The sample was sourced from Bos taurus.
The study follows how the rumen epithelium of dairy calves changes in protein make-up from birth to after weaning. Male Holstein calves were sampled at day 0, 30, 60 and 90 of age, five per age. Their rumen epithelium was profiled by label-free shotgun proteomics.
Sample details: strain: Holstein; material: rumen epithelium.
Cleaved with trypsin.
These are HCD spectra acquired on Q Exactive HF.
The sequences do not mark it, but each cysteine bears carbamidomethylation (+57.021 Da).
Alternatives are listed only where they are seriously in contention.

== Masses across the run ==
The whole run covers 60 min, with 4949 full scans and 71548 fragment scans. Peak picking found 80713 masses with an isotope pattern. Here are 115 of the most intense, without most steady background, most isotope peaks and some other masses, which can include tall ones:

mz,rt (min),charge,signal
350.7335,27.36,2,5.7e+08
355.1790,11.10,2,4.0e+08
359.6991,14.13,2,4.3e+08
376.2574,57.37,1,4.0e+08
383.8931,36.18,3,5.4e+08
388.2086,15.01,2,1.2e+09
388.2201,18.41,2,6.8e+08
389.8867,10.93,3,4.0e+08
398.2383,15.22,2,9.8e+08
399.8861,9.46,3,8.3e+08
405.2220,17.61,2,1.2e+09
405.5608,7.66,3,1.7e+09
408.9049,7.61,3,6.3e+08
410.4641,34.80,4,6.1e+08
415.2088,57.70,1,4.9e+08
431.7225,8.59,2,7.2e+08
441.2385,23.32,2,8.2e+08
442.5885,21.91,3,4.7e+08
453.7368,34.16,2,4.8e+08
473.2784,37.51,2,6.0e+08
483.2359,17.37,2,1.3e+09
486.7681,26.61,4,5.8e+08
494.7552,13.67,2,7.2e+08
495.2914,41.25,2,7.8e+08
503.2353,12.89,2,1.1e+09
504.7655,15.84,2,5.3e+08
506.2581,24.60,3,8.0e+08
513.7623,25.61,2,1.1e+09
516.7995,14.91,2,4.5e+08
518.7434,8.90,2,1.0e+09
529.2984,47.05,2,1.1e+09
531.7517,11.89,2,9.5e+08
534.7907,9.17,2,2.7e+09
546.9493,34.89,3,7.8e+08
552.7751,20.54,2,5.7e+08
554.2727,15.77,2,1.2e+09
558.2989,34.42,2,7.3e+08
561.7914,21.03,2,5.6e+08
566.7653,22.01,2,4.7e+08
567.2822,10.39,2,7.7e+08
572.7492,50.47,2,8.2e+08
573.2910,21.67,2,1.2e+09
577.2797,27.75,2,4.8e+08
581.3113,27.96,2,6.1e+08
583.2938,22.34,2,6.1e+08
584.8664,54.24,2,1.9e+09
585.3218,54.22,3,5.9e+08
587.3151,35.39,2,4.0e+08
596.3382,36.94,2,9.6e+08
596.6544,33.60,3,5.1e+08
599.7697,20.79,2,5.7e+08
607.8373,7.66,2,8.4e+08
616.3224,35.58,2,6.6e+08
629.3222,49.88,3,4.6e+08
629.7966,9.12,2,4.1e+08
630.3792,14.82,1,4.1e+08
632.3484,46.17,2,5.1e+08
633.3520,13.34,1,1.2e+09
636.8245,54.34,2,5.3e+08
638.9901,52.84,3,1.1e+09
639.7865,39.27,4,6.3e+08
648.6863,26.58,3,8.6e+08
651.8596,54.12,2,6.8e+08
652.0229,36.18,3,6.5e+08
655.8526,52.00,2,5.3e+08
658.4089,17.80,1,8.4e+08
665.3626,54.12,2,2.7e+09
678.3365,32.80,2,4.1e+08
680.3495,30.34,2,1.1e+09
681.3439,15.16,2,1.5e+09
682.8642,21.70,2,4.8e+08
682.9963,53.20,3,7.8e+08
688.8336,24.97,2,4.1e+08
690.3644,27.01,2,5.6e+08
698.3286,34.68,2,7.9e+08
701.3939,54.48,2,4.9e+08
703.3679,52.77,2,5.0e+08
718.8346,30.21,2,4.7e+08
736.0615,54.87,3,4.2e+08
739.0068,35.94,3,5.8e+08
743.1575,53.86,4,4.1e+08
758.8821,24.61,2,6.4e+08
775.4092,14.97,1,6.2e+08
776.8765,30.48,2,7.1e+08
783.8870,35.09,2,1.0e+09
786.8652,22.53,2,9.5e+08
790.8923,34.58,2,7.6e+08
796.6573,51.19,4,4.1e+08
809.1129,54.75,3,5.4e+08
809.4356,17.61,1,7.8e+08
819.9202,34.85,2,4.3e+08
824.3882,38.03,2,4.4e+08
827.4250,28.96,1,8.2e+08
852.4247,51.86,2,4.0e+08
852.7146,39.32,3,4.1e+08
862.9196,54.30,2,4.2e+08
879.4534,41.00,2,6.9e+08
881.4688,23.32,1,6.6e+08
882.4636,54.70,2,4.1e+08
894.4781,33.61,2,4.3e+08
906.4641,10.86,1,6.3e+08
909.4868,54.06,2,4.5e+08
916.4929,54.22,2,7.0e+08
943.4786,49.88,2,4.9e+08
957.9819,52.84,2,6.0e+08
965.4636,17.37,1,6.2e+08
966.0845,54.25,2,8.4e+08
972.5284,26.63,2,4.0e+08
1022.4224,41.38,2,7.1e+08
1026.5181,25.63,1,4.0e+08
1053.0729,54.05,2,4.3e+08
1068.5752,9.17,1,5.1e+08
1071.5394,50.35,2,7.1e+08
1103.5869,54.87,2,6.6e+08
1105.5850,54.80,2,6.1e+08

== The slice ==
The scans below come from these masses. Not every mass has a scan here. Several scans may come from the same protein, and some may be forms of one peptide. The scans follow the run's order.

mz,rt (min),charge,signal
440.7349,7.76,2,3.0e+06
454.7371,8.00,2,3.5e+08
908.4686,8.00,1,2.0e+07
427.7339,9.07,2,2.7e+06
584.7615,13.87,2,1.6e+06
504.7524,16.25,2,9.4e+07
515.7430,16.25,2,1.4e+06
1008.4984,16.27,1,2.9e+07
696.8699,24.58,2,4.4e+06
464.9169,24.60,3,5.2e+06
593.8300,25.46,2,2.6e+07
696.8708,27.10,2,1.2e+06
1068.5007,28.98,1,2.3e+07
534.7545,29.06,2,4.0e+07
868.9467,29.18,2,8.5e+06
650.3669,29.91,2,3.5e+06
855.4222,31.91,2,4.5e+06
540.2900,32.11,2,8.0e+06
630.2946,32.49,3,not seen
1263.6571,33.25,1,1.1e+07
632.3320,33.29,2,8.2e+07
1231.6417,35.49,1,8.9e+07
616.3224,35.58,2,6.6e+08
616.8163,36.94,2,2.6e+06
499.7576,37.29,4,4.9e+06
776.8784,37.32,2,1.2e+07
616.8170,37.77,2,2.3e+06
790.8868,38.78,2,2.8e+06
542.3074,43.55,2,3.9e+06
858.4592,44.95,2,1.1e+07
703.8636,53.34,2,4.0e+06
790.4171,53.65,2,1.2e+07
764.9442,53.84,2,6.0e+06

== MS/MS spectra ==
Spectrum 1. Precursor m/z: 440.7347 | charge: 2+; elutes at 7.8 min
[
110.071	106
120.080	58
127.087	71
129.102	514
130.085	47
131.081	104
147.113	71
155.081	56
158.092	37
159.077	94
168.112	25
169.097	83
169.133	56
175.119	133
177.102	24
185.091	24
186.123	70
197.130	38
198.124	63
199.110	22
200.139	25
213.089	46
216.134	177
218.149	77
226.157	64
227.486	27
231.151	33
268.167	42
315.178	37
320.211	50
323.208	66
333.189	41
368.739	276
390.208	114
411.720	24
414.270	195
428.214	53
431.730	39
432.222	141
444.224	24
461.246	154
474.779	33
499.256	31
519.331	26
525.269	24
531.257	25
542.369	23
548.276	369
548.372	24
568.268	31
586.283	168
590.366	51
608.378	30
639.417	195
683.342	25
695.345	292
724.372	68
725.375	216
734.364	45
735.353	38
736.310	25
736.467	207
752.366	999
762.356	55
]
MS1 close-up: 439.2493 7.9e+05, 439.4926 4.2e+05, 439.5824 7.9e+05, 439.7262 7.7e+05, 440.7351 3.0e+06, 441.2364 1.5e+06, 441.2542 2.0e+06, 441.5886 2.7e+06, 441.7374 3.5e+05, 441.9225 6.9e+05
Peak labels: imm. F (120.080), internal SA-28 (131.081), y1-17 (158.092), internal SA (159.077), b2-18 (168.112), b2-17 (169.097), y1 (175.119), b2 (186.123), b3-18 (315.178), b3 (333.189), y4 (390.208), precursor-18(2+) (431.730), precursor-17(2+) (432.222), y5 (461.246), b6-17 (531.257), b6 (548.276), y7 (695.345), y8 (752.366)
Shortlist:
  KGFSAGSAR (99%)
Source protein: KRT6A protein (KRT6A, A4FV94)

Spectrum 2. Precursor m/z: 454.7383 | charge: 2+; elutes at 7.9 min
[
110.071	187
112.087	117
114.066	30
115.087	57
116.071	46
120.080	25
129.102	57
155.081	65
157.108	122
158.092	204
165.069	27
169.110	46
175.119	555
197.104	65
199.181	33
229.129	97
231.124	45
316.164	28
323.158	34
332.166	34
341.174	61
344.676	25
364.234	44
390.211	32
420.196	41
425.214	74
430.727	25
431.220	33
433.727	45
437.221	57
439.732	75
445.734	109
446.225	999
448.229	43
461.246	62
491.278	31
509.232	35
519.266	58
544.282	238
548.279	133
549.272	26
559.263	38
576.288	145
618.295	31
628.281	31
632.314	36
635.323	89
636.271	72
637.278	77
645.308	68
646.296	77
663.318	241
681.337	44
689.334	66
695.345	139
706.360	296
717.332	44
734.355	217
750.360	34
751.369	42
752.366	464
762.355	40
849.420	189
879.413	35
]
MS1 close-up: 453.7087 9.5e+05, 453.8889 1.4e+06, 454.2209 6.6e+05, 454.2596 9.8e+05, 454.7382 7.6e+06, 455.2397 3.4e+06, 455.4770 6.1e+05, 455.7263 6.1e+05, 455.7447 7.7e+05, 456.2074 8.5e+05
Peak labels: imm. R-17 (112.087), imm. F (120.080), y1-18 (157.108), y1-17 (158.092), y1 (175.119), b2-17 (197.104), y2-17 (229.129), y5(2+) (231.124), y3-17 (316.164), b7-18(2+) (323.158), b7(2+) (332.166), y4 (390.211), precursor-18(2+) (445.734), precursor-17(2+) (446.225), b4 (448.229), y5 (461.246), b5 (519.266), y6 (548.279), b6-17 (559.263), b6 (576.288), a7 (635.323), b7-18 (645.308), b7-17 (646.296), b7 (663.318), y7 (695.345), a8 (706.360), b8-17 (717.332), b8 (734.355), y8 (752.366)
Shortlist:
  RGFSAGSAR (99%)
Source protein: a variant or close relative of KRT6A protein (KRT6A, A4FV94)

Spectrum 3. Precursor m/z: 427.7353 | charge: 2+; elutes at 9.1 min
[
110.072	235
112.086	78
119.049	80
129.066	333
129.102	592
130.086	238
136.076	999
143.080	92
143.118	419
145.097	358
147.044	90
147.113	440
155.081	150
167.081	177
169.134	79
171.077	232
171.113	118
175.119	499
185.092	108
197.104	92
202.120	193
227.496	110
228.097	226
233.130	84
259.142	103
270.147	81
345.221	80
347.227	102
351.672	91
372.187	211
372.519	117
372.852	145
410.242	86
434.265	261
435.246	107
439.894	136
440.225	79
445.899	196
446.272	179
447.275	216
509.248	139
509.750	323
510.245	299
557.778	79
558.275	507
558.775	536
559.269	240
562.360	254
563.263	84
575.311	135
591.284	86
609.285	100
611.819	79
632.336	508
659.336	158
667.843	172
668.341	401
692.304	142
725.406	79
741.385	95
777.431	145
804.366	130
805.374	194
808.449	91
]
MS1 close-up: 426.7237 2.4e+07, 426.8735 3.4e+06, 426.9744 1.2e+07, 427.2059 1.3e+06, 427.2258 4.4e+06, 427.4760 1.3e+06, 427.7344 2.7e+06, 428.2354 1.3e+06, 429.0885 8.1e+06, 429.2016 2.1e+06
Peak labels: y1-18 (129.102), y1-17 (130.086), imm. Y (136.076), y1 (147.113), y3 (347.227), y4 (434.265), y5 (562.360), b5-18 (591.284), b5 (609.285), y6 (725.406)
Shortlist:
  [Acetyl]-SYKSTVK (99%)
Source protein: KRT6A protein (KRT6A, A4FV94)

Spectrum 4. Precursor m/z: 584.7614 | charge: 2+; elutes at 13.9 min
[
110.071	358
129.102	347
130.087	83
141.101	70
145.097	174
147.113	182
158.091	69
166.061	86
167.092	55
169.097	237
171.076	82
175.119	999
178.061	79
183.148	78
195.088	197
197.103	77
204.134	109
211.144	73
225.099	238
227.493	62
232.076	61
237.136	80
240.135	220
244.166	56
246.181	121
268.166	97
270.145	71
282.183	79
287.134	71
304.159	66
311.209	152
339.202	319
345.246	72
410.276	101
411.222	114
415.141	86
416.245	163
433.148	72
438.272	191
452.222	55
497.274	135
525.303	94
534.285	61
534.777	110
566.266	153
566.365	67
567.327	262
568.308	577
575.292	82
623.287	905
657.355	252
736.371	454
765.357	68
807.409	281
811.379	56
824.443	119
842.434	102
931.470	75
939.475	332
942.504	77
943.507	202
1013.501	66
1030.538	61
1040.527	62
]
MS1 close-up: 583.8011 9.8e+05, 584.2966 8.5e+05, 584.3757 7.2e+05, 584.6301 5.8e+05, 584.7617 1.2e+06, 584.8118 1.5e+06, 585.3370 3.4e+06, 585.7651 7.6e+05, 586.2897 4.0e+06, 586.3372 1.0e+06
Peak labels: y1-17 (158.091), y1 (175.119), b5-18 (415.141), b5 (433.148), y4 (452.222), y6 (566.266), y7 (623.287), y8 (736.371), y9 (807.409)
Shortlist:
  GGSCAIGGGYGGR (99%)
Source protein: KRT6A protein (KRT6A, A4FV94)

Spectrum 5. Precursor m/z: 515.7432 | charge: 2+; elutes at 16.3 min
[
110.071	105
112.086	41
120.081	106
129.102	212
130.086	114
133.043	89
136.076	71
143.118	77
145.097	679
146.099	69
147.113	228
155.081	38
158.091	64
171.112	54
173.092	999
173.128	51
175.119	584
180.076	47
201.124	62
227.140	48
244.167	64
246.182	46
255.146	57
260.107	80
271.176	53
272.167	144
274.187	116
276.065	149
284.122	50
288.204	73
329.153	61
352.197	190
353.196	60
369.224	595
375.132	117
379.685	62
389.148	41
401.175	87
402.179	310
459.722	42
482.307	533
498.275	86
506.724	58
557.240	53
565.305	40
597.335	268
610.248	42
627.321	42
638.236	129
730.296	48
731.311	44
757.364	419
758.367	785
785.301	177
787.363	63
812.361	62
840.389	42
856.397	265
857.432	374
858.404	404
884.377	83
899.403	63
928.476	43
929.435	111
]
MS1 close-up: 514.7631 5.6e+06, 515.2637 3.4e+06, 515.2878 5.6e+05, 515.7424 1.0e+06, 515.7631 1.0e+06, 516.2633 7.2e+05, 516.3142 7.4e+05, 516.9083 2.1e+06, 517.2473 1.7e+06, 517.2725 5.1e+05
Peak labels: imm. F (120.081), y1-18 (129.102), y1-17 (130.086), a2 (145.097), a2 isotope (146.099), y1 (147.113), b2-18 (155.081), b2 (173.092), y2 (246.182), a6 (610.248), b6 (638.236), b7 (785.301), y6 (787.363), y7-18 (840.389), y7 (858.404), b8 (884.377), y8 (929.435)
Shortlist:
  TAAENEFVK with a sodium ion in place of a proton (+21.982 Da); the site is not settled (90%)
Source protein: a variant or close relative of KRT6A protein (KRT6A, A4FV94)

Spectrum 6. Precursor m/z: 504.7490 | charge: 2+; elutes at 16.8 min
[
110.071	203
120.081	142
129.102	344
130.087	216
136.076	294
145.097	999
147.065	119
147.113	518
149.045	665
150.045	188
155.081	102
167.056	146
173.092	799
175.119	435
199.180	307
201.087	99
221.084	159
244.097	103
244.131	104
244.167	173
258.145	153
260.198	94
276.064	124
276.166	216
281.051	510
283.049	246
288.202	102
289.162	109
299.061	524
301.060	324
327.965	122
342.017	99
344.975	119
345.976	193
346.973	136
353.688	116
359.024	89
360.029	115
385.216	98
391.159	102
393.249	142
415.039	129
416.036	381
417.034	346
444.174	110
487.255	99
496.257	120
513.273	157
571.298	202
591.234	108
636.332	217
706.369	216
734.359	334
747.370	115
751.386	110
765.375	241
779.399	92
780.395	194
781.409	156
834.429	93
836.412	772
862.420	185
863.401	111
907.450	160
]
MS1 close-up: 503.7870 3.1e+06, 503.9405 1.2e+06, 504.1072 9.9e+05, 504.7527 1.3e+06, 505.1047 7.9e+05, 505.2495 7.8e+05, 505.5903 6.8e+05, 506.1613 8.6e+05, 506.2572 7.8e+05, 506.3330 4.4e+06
Against scan 5, the neutral mass is about 21.99 Da lighter. The peaks in common include scan 5's b2 and y1. Moved by the same mass: that scan's y6 to 765.375, y7 to 836.412, y8 to 907.450.
Peak labels: imm. F (120.081), y1-18 (129.102), y1-17 (130.087), a2 (145.097), y1 (147.113), b2-18 (155.081), b2 (173.092), b3 (244.131), internal NEF (391.159), y3 (393.249), internal AENE (444.174), y5 (636.332), y6-18 (747.370), y6 (765.375), y7 (836.412), y8 (907.450)
Shortlist:
  TAAENEFVK (90%)
Source protein: a variant or close relative of KRT6A protein (KRT6A, A4FV94)

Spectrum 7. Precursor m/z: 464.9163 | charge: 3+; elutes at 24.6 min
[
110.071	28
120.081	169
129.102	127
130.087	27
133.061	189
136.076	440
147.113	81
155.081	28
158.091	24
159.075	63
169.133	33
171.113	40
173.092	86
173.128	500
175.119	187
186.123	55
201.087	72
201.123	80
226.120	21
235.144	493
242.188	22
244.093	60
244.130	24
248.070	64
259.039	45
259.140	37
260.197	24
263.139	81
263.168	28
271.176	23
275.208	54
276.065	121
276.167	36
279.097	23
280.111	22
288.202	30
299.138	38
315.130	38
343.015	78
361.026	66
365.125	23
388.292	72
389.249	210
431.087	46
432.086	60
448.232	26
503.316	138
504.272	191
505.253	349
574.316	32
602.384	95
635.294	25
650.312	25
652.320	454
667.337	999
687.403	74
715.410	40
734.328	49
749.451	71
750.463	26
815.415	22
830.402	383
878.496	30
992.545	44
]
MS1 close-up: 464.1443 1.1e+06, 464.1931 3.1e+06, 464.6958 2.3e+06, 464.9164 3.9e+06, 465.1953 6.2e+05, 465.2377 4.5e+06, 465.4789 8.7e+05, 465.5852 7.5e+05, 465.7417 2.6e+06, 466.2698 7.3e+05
Peak labels: imm. F (120.081), y1-18 (129.102), y1-17 (130.087), y1 (147.113), a2 (173.128), b2 (201.123), y2 (275.208), y3 (388.292), y4 (503.316), y5 (602.384), y6 (749.451), y7 (878.496), y8 (992.545)
Shortlist:
  TVAENEFVN[Deamidated]LKK (99%)
Source protein: KRT6A protein (KRT6A, A4FV94)

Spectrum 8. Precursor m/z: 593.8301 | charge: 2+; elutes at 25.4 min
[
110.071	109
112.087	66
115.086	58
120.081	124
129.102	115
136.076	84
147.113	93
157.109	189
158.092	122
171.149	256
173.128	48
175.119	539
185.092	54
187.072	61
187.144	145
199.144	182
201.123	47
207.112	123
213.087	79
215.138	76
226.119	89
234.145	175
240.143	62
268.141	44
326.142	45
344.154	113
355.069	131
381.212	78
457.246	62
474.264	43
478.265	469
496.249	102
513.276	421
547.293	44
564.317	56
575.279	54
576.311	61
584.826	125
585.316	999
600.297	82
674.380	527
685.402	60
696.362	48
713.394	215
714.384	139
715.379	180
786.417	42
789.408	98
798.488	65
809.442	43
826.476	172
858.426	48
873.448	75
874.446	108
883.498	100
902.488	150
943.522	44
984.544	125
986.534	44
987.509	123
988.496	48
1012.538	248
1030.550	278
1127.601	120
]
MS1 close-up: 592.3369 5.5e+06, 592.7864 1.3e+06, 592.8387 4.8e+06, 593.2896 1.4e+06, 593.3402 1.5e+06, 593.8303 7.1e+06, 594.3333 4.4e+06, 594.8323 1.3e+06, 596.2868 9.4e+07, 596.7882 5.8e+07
Peak labels: imm. R-17 (112.087), y1-18 (157.109), y1-17 (158.092), internal SI-28 (173.128), y1 (175.119), internal GE (187.072), internal SI (201.123), b2-17 (268.141), y3-17 (344.154), y4 (474.264), b4-17 (496.249), b4 (513.276), precursor-18(2+) (584.826), precursor-17(2+) (585.316), y6 (674.380), b6-17 (696.362), b6 (713.394), y7 (789.408), b7-17 (809.442), b7 (826.476), b8 (883.498), y8 (902.488), a9 (984.544), b9 (1012.538), y9 (1030.550)
Shortlist:
  RQLDSILGER (99%)
Source protein: KRT6A protein (KRT6A, A4FV94)

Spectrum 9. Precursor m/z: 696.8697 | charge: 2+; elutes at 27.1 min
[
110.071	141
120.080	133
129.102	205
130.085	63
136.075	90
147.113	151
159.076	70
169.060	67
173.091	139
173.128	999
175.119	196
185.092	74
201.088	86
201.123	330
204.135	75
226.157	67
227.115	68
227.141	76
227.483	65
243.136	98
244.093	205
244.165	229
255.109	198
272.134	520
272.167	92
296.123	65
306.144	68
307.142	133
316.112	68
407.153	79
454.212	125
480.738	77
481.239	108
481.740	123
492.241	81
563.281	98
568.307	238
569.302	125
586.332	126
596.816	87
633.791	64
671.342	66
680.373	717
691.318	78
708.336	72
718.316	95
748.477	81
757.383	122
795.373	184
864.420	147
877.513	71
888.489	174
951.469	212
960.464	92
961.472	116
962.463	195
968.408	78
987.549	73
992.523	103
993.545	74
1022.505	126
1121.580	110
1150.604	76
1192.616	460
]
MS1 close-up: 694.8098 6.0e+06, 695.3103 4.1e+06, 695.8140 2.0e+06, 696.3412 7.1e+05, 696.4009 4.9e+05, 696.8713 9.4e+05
The same neutral mass as scan 7, in a different charge state, but 2 min later. A modification may sit on another residue here, which would move the fragments between the two sites. Shared peaks include scan 7's b2, y1 and y8.
Peak labels: imm. F (120.080), y1-18 (129.102), y1-17 (130.085), y1 (147.113), a2 (173.128), b2 (201.123), a3 (244.165), internal AEN[Deamidated] (316.112), y10(2+) (596.816), y6 (748.477), y7 (877.513), y8 (992.523), y9 (1121.580), y10 (1192.616)
Shortlist:
  TVAEN[Deamidated]EFVNLKK (98%)
Source protein: KRT6A protein (KRT6A, A4FV94)

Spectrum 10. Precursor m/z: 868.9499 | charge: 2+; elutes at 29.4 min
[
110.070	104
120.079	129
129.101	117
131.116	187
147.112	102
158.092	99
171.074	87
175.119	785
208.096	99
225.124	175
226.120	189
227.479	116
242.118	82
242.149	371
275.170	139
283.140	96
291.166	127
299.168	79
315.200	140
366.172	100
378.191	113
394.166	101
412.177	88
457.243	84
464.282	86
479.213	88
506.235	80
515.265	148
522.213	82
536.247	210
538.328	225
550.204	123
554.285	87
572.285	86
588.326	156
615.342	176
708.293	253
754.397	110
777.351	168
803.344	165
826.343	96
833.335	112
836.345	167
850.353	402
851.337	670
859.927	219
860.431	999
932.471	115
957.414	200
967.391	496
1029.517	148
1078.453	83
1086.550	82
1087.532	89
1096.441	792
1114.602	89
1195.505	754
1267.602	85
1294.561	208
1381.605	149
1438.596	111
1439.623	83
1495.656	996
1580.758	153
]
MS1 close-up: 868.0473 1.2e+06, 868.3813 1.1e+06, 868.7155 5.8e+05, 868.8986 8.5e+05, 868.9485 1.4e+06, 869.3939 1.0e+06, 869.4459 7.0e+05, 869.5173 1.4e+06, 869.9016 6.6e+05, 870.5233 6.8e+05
Peak labels: y1-17 (158.092), y1 (175.119), precursor-18(2+) (859.927), precursor-17(2+) (860.431), b11 (1114.602), y14 (1267.602), y17 (1580.758)
Shortlist:
  RISIAGGSCVIGGGYGGR (60%)
Source protein: a variant or close relative of KRT6A protein (KRT6A, A4FV94), if the peptide is right

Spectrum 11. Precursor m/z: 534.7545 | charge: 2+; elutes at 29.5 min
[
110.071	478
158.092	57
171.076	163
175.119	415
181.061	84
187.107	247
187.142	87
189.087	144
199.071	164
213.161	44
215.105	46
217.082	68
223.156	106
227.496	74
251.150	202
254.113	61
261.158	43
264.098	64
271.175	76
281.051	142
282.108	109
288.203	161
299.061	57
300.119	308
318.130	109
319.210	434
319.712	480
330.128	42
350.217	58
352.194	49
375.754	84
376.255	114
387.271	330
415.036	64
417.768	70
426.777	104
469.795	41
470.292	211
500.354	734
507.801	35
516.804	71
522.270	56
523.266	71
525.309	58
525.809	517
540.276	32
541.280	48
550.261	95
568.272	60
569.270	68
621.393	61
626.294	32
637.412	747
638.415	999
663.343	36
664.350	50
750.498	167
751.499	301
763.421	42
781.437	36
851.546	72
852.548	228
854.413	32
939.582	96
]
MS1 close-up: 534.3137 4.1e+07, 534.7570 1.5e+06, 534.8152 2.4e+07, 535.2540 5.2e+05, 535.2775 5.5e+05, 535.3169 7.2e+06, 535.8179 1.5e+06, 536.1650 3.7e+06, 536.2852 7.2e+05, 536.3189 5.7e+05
Peak labels: a2 (187.107), b2 (215.105), y2 (261.158), b3 (330.128), y5 (626.294), y7 (854.413)
Shortlist:
  DVDIAYMNK (90%)
Source protein: a variant or close relative of KRT6A protein (KRT6A, A4FV94)

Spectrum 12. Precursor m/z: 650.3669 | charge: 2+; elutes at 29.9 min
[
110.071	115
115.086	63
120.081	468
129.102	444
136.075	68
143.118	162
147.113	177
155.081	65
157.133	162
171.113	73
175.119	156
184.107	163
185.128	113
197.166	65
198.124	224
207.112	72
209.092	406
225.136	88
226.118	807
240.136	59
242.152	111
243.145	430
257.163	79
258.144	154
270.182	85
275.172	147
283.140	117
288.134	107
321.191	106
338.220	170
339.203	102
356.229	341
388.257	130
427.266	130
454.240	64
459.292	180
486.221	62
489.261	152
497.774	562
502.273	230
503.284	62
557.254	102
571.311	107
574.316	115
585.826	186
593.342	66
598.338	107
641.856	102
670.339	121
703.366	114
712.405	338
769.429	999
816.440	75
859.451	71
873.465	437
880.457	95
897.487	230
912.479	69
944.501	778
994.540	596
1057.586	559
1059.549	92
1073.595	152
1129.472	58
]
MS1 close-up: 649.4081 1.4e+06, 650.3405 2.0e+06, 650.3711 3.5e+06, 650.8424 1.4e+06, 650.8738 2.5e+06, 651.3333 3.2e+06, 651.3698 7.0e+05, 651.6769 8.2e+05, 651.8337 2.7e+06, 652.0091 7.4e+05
Peak labels: y1-18 (129.102), y1 (147.113), b2-18 (225.136), b2-17 (226.118), internal LAG (242.152), b2 (243.145), y2-18 (257.163), y2-17 (258.144), y2 (275.172), b3-18 (338.220), b3-17 (339.203), b3 (356.229), y3 (388.257), b4 (427.266), y4 (459.292), y5 (574.316), y11(2+) (593.342), precursor-17(2+) (641.856), y6 (703.366), y7 (816.440), y8 (873.465), b9 (912.479), y9 (944.501), y10 (1057.586)
Shortlist:
  NKLAGLEDALQK (99%)
Source protein: a variant or close relative of KRT6A protein (KRT6A, A4FV94)
Probable co-eluting peptide: ASFPQGPIGGVNR, 2+, precursor 650.34. Ions: y1 (175.119), y5 (502.273), y7 (712.405), y8 (769.429), y9 (897.487), y10 (994.540)

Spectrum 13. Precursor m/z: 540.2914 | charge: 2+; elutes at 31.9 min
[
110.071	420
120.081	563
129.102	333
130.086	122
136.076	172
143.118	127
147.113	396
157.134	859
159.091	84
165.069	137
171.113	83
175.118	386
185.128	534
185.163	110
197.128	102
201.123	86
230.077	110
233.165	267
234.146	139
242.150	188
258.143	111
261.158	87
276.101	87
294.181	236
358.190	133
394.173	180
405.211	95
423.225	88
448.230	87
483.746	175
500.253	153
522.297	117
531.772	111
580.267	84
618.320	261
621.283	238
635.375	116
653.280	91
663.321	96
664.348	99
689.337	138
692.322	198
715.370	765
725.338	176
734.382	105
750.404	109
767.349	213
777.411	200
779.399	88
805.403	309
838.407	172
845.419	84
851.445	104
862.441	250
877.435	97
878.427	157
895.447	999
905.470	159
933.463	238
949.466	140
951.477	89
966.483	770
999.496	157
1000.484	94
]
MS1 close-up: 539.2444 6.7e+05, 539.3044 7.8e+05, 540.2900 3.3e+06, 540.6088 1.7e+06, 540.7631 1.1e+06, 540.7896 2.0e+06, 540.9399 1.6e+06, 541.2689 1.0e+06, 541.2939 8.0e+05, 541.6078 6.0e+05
Peak labels: y1-18 (129.102), y1-17 (130.086), internal GL-28 (143.118), y1 (147.113), a2 (157.134), internal GL (171.113), b2 (185.128), b3 (242.150), y2-17 (258.143), y8(2+) (448.230), y9(2+) (483.746), precursor-17(2+) (531.772), b6 (621.283), b7 (692.322), y6 (725.338), a8 (777.411), b8 (805.403), y8-18 (877.435), y8-17 (878.427), y8 (895.447), a9 (905.470), b9 (933.463), y9-17 (949.466), y9 (966.483)
Shortlist:
  LAGLEDALQK + a sodium ion in place of a proton (+21.982 Da) (site open) (90%)
Source protein: a variant or close relative of KRT6A protein (KRT6A, A4FV94)

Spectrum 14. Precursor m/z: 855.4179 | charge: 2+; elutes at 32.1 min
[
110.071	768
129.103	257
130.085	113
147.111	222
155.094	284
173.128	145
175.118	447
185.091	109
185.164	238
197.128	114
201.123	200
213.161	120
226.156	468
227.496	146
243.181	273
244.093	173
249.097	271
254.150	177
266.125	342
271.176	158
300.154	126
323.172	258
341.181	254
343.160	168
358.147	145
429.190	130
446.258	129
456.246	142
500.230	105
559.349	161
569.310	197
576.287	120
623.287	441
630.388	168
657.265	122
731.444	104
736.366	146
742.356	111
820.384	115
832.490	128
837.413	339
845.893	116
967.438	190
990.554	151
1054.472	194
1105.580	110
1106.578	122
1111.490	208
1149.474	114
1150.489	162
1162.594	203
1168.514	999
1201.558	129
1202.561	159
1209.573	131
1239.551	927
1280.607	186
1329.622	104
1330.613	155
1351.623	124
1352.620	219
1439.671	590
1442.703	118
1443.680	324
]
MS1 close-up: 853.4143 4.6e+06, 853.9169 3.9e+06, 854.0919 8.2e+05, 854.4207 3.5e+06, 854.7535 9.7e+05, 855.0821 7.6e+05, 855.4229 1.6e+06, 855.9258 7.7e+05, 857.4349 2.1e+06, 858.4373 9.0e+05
Relative to scan 4, the neutral mass is about 541.31 Da heavier. Recurring here: scan 4's y1, y7 and y8.
Peak labels: y1 (175.118), a2 (243.181), b2-17 (254.150), b2 (271.176), b3-17 (341.181), y7 (623.287), y8 (736.366), y10 (967.438), y11 (1054.472), y12 (1111.490), y13 (1168.514), y14 (1239.551), y16 (1439.671)
Shortlist:
  R[Deamidated]ISIAGGSCAIGGGYGGR (85%)
Source protein: KRT6A protein (KRT6A, A4FV94)

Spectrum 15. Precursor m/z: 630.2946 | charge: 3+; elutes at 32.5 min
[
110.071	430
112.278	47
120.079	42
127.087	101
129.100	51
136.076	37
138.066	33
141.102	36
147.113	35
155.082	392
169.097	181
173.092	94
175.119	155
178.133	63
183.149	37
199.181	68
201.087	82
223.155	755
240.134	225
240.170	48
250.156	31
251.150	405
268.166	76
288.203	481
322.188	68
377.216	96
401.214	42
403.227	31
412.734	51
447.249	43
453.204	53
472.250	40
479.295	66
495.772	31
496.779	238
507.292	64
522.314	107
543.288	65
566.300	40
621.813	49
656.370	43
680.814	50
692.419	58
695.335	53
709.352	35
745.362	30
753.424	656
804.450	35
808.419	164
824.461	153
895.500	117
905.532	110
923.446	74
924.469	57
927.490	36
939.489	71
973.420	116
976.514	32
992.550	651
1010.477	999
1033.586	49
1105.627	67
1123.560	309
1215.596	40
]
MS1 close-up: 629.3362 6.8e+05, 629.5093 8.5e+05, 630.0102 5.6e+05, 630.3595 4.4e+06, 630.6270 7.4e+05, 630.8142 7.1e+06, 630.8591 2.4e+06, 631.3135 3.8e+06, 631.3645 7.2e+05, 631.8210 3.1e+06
Peak labels: imm. Y (136.076), a2 (173.092), y1 (175.119), b2 (201.087), y2 (288.203), y5 (709.352), y9 (1215.596)
Shortlist:
  AEAESWYQSKYEELR (90%)
Source protein: a variant or close relative of KRT6A protein (KRT6A, A4FV94)
Probable co-eluting peptide: GPLPAAPLAAPER, 2+, precursor 630.36. Ions: b2 (155.082), b3 (268.166), y3 (401.214), y4 (472.250), b6 (507.292), y5 (543.288), y6 (656.370), y7 (753.424), y8 (824.461), y9 (895.500), y10 (992.550)

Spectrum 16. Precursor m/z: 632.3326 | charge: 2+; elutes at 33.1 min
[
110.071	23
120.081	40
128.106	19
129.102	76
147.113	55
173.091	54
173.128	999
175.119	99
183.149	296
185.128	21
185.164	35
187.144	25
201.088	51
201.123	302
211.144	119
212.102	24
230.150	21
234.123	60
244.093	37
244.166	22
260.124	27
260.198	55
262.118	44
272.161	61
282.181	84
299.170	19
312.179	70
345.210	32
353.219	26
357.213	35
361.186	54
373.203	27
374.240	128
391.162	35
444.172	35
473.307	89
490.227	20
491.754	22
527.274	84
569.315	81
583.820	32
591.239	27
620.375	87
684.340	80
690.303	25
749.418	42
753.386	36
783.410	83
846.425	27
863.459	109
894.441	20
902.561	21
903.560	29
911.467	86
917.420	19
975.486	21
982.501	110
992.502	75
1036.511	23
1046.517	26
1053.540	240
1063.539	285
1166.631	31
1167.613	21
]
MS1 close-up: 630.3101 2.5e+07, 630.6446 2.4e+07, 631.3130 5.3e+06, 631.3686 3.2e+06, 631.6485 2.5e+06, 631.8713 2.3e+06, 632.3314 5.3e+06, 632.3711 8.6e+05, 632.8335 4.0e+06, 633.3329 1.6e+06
Against scan 9, the neutral mass is about 129.07 Da lighter. Recurring here: that scan's b2 and y1. Moved by the same mass: scan 9's y8 to 863.459 (y7 here), y9 to 992.502 (y8 here), y10 to 1063.539 (y9 here).
Peak labels: imm. F (120.081), y1-18 (129.102), y1 (147.113), internal AE-28 (173.091), a2 (173.128), internal AE (201.088), b2 (201.123), internal EN (244.093), a3 (244.166), y2 (260.198), b3 (272.161), y3-17 (357.213), internal FVN (361.186), y3 (374.240), internal NEF (391.162), internal AENE (444.172), y4 (473.307), internal NEFV (490.227), y5 (620.375), y6 (749.418), y7-17 (846.425), y7 (863.459), y8 (992.502), y9-17 (1046.517), y9 (1063.539)
Shortlist:
  TVAENEFVNLK (99%)
Source protein: KRT6A protein (KRT6A, A4FV94)

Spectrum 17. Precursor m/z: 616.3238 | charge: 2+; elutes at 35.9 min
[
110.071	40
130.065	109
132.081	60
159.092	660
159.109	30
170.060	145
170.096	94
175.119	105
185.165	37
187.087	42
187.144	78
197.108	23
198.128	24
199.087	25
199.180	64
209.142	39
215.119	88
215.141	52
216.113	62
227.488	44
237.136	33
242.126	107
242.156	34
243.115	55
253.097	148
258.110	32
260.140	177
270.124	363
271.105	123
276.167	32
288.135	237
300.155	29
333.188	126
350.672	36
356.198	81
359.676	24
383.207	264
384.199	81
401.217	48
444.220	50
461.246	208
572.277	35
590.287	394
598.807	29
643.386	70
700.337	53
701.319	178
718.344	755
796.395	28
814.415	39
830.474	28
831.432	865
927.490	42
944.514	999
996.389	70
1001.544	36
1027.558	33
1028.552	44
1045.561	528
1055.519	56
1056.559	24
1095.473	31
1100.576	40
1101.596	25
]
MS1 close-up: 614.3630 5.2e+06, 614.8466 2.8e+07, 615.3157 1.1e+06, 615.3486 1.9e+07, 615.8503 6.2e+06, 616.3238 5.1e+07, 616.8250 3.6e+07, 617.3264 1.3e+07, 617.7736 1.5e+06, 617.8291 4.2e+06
Peak labels: imm. W (159.092), y1 (175.119), internal QE (258.110), a2 (260.140), b2-18 (270.124), y2 (276.167), b2 (288.135), y3 (333.188), y6-18(2+) (350.672), y6(2+) (359.676), b3-18 (383.207), b3 (401.217), y4-17 (444.220), y4 (461.246), y5-18 (572.277), y5 (590.287), y6-18 (700.337), y6-17 (701.319), y6 (718.344), y7 (831.432), y8-17 (927.490), y8 (944.514), y9-18 (1027.558), y9 (1045.561)
Shortlist:
  WTLLQEQGTR (99%)
Source protein: a variant or close relative of KRT6A protein (KRT6A, A4FV94)

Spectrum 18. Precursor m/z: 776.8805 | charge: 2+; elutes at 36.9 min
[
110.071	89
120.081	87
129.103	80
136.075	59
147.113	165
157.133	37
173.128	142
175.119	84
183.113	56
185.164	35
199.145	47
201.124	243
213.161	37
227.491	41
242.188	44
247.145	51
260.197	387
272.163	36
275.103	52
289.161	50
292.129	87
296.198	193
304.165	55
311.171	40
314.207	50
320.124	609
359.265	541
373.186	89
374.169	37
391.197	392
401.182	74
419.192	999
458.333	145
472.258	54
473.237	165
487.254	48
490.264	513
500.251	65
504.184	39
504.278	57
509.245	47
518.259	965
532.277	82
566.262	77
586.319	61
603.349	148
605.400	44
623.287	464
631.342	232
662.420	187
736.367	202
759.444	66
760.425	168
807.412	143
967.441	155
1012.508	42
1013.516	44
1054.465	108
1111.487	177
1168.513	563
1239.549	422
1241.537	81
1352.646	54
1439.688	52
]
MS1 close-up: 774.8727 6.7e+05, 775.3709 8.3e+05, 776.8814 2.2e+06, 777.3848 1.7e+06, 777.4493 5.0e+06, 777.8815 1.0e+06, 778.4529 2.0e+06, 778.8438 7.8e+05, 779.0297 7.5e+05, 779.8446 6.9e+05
Relative to scan 4, this peptide measures about 384.24 Da heavier. The peaks in common include scan 4's y1, y6, y7, y8 and y9.
Peak labels: imm. Y (136.075), a2 (173.128), y1 (175.119), b2-18 (183.113), b2 (201.124), y3 (289.161), b3-18 (296.198), b3 (314.207), y5 (509.245), y6 (566.262), b7 (586.319), y7 (623.287), y8 (736.367), y9 (807.412), y10 (967.441), y11 (1054.465), y12 (1111.487), y13 (1168.513), y14 (1239.549), y15 (1352.646), y16 (1439.688)
Shortlist:
  ISIAGGSCAIGGGYGGR (99%)
Source protein: KRT6A protein (KRT6A, A4FV94)

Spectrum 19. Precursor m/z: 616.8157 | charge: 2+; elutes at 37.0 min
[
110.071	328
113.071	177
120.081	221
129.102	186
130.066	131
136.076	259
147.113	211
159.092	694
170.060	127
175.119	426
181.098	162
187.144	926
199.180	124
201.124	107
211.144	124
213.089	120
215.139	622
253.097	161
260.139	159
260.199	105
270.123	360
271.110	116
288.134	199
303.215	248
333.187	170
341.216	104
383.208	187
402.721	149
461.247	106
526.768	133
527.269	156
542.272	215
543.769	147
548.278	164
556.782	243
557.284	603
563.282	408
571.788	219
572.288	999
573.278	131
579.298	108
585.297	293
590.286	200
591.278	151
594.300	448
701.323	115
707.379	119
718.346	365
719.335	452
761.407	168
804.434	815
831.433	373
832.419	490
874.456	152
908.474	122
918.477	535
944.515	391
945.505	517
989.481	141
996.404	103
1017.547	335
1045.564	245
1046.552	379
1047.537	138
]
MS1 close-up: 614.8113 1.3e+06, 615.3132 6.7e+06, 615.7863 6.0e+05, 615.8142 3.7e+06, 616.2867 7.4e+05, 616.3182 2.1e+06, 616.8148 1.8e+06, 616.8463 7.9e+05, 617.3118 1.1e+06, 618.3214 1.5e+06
Compared with scan 17, this peptide measures about 0.98 Da heavier. Shared peaks include that scan's b2, y1, y3, y4 and y5. Shifted by that mass: scan 17's y6 to 719.335, y7 to 832.419, y8 to 945.505, y9 to 1046.552.
Peak labels: imm. W (159.092), y1 (175.119), a2 (260.139), b2-18 (270.123), b2 (288.134), y3 (333.187), b3-18 (383.208), y4 (461.247), y5-18 (572.288), y5 (590.286), y6-18 (701.323), y6 (719.335), y7 (832.419), y8 (945.505), y9 (1046.552)
Shortlist:
  WTLLQ[Deamidated]EQGTR (80%)
  WTLLQEQGTR via the M+1 peak (15%)
Deamidation and a 13C precursor both add about 1 Da.
Source protein: a variant or close relative of KRT6A protein (KRT6A, A4FV94)

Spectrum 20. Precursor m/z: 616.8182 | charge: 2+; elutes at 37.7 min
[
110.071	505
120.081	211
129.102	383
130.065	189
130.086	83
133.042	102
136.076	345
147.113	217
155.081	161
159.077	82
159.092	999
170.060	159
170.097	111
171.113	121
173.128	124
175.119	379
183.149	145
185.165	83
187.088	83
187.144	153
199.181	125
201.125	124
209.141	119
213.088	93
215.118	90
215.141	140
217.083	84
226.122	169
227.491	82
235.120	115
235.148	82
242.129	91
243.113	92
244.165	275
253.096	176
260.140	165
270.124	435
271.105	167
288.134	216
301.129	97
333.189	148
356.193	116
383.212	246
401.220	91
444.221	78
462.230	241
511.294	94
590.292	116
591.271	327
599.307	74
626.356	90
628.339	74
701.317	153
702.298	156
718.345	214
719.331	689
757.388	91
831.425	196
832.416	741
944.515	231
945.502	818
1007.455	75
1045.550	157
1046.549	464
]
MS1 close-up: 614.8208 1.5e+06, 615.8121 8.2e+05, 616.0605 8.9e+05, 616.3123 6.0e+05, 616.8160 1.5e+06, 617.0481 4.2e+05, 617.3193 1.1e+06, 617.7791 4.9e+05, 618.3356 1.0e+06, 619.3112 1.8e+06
Relative to scan 17, this peptide measures about 0.99 Da heavier. Shared peaks include that scan's b2, b3, y1 and y3. Moved by the same mass: scan 17's y4 to 462.230, y5 to 591.271, y6 to 719.331, y7 to 832.416, y8 to 945.502.
Peak labels: internal GT (159.077), imm. W (159.092), y1 (175.119), a2 (260.140), b2-18 (270.124), b2 (288.134), y3 (333.189), b3-18 (383.212), b3 (401.220), y4-18 (444.221), y4 (462.230), y5 (591.271), y6-18 (701.317), y6-17 (702.298), y6 (719.331), y7 (832.416), y8 (945.502), y9 (1046.549)
Shortlist:
  WTLLQEQ[Deamidated]GTR (98%)
Source protein: a variant or close relative of KRT6A protein (KRT6A, A4FV94)

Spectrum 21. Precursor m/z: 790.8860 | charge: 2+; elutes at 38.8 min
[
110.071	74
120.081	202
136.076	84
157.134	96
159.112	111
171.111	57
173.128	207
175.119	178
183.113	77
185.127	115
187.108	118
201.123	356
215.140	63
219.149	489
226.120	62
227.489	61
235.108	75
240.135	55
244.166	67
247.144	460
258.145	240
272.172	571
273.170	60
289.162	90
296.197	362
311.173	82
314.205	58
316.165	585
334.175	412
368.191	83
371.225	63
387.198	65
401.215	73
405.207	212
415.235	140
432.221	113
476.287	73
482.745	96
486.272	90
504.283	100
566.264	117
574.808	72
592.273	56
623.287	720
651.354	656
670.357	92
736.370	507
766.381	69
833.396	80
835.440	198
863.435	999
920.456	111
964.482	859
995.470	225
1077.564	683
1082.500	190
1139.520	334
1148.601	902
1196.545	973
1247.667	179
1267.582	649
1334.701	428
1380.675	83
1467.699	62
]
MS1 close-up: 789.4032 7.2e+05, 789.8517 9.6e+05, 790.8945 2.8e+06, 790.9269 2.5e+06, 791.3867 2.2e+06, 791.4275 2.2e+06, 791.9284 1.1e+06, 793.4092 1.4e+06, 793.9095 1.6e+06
Peak labels: imm. Y (136.076), a2 (173.128), y1 (175.119), b2-18 (183.113), b2 (201.123), y3 (289.162), b3-18 (296.197), b3 (314.205), y6 (566.264), y7 (623.287), y8 (736.370), y9 (835.440), y10 (995.470), y11 (1082.500), y12 (1139.520), y13 (1196.545), y14 (1267.582), y15 (1380.675), y16 (1467.699)
Shortlist:
  ISIAGGSCVIGGGYGGR (90%)
Source protein: a variant or close relative of KRT6A protein (KRT6A, A4FV94)

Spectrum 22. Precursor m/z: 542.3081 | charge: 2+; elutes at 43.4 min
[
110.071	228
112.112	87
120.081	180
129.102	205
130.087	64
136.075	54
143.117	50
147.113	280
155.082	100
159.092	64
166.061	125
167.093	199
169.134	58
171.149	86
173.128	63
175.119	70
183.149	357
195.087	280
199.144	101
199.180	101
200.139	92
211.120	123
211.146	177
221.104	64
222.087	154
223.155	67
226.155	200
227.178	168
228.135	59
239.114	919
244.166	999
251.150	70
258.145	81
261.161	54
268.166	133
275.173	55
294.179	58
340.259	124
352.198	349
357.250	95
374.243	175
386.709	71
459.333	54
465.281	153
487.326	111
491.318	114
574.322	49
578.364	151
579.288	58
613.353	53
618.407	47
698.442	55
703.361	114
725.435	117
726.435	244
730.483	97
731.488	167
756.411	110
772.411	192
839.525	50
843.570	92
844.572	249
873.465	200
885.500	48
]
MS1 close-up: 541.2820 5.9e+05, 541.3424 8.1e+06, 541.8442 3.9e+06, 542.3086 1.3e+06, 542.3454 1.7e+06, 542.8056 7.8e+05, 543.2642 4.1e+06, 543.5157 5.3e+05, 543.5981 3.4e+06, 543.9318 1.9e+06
Compared with scan 12, the neutral mass is about 216.12 Da lighter. Shared peaks include that scan's y1, y2, y5, y6 and y8. Moved by the same mass: scan 12's b4 to 211.146 (b2 here).
Peak labels: a1 (112.112), y1-18 (129.102), y1-17 (130.087), y1 (147.113), a2 (183.149), b2 (211.146), y2-17 (258.145), b3 (268.166), y2 (275.173), y5 (574.322), y6 (703.361), y8 (873.465)
Shortlist:
  [Delta:H(2)C(2)]-LAGLEDALQK (85%)
Source protein: a variant or close relative of KRT6A protein (KRT6A, A4FV94)

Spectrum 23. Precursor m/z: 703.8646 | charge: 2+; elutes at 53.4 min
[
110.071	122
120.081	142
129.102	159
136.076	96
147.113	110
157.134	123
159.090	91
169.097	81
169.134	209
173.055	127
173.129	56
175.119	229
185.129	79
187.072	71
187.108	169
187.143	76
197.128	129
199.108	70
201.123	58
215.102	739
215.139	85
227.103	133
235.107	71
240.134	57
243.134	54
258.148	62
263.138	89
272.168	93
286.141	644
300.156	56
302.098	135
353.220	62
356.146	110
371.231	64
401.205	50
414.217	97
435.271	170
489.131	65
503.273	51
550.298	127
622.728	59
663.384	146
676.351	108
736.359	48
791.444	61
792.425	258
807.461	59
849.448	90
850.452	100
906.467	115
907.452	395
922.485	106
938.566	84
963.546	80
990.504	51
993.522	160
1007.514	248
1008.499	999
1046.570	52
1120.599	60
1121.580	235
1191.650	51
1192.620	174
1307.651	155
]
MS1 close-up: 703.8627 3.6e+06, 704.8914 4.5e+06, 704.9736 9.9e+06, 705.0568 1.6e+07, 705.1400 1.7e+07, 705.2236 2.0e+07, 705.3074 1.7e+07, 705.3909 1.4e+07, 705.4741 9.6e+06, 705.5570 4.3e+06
Peak labels: imm. F (120.081), internal AL-28 (157.134), y1 (175.119), internal AL (185.129), internal DA (187.072), a2 (187.108), internal LT-28 (187.143), internal LT-18 (197.128), b2 (215.102), internal LT (215.139), internal EI (243.134), a3 (258.148), b3 (286.141), internal DAL (300.156), internal DALT (401.205), y3 (435.271), y4 (550.298), y5 (663.384), y6 (792.425), y7 (907.452), y8 (1008.499), y9 (1121.580), y10 (1192.620), y11 (1307.651)
Shortlist:
  VDALTDEIN[Deamidated]FLR (99%)
Source protein: KRT6A protein (KRT6A, A4FV94)

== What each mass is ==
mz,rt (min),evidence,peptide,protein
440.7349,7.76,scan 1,KGFSAGSAR,KRT6A
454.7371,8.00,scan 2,RGFSAGSAR,a variant or close relative of KRT6A
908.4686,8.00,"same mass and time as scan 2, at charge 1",RGFSAGSAR,a variant or close relative of KRT6A
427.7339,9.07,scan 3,[Acetyl]-SYKSTVK,KRT6A
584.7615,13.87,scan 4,GGSCAIGGGYGGR,KRT6A
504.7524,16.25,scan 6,TAAENEFVK,a variant or close relative of KRT6A
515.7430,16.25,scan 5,TAAENEFVK with a sodium ion in place of a proton (+21.982 Da); the site is not settled,a variant or close relative of KRT6A
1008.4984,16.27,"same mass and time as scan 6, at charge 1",TAAENEFVK,a variant or close relative of KRT6A
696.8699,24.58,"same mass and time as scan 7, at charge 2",TVAENEFVN[Deamidated]LKK,KRT6A
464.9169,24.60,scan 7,TVAENEFVN[Deamidated]LKK,KRT6A
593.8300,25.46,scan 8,RQLDSILGER,KRT6A
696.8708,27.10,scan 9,TVAEN[Deamidated]EFVNLKK,KRT6A
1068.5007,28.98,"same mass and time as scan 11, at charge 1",DVDIAYMNK,a variant or close relative of KRT6A
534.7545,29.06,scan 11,DVDIAYMNK,a variant or close relative of KRT6A
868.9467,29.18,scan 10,RISIAGGSCVIGGGYGGR (uncertain),"a variant or close relative of KRT6A, if the peptide is right"
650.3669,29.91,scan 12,NKLAGLEDALQK,a variant or close relative of KRT6A
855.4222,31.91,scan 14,R[Deamidated]ISIAGGSCAIGGGYGGR,KRT6A
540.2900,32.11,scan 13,LAGLEDALQK with a sodium ion in place of a proton (+21.982 Da); the site is not settled,a variant or close relative of KRT6A
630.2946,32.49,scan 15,AEAESWYQSKYEELR,a variant or close relative of KRT6A
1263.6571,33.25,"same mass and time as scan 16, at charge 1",TVAENEFVNLK,KRT6A
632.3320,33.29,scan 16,TVAENEFVNLK,KRT6A
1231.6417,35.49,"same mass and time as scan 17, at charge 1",WTLLQEQGTR,a variant or close relative of KRT6A
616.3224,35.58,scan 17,WTLLQEQGTR,a variant or close relative of KRT6A
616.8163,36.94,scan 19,WTLLQ[Deamidated]EQGTR (uncertain),a variant or close relative of KRT6A
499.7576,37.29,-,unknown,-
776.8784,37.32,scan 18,ISIAGGSCAIGGGYGGR,KRT6A
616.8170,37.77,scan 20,WTLLQEQ[Deamidated]GTR,a variant or close relative of KRT6A
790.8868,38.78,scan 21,ISIAGGSCVIGGGYGGR,a variant or close relative of KRT6A
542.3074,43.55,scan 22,[Delta:H(2)C(2)]-LAGLEDALQK,a variant or close relative of KRT6A
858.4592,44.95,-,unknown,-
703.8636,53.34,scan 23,VDALTDEIN[Deamidated]FLR,KRT6A
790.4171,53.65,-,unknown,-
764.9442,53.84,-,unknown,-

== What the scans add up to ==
- Scans 1, 2, 3, 4, 5, 6, 7, 8, 9, 11, 12, 13, 14, 15, 16, 17, 18, 19, 20, 21, 22 and 23: 17 peptides of KRT6A protein (KRT6A, A4FV94) or of its close relatives. Scan 10 may belong here too.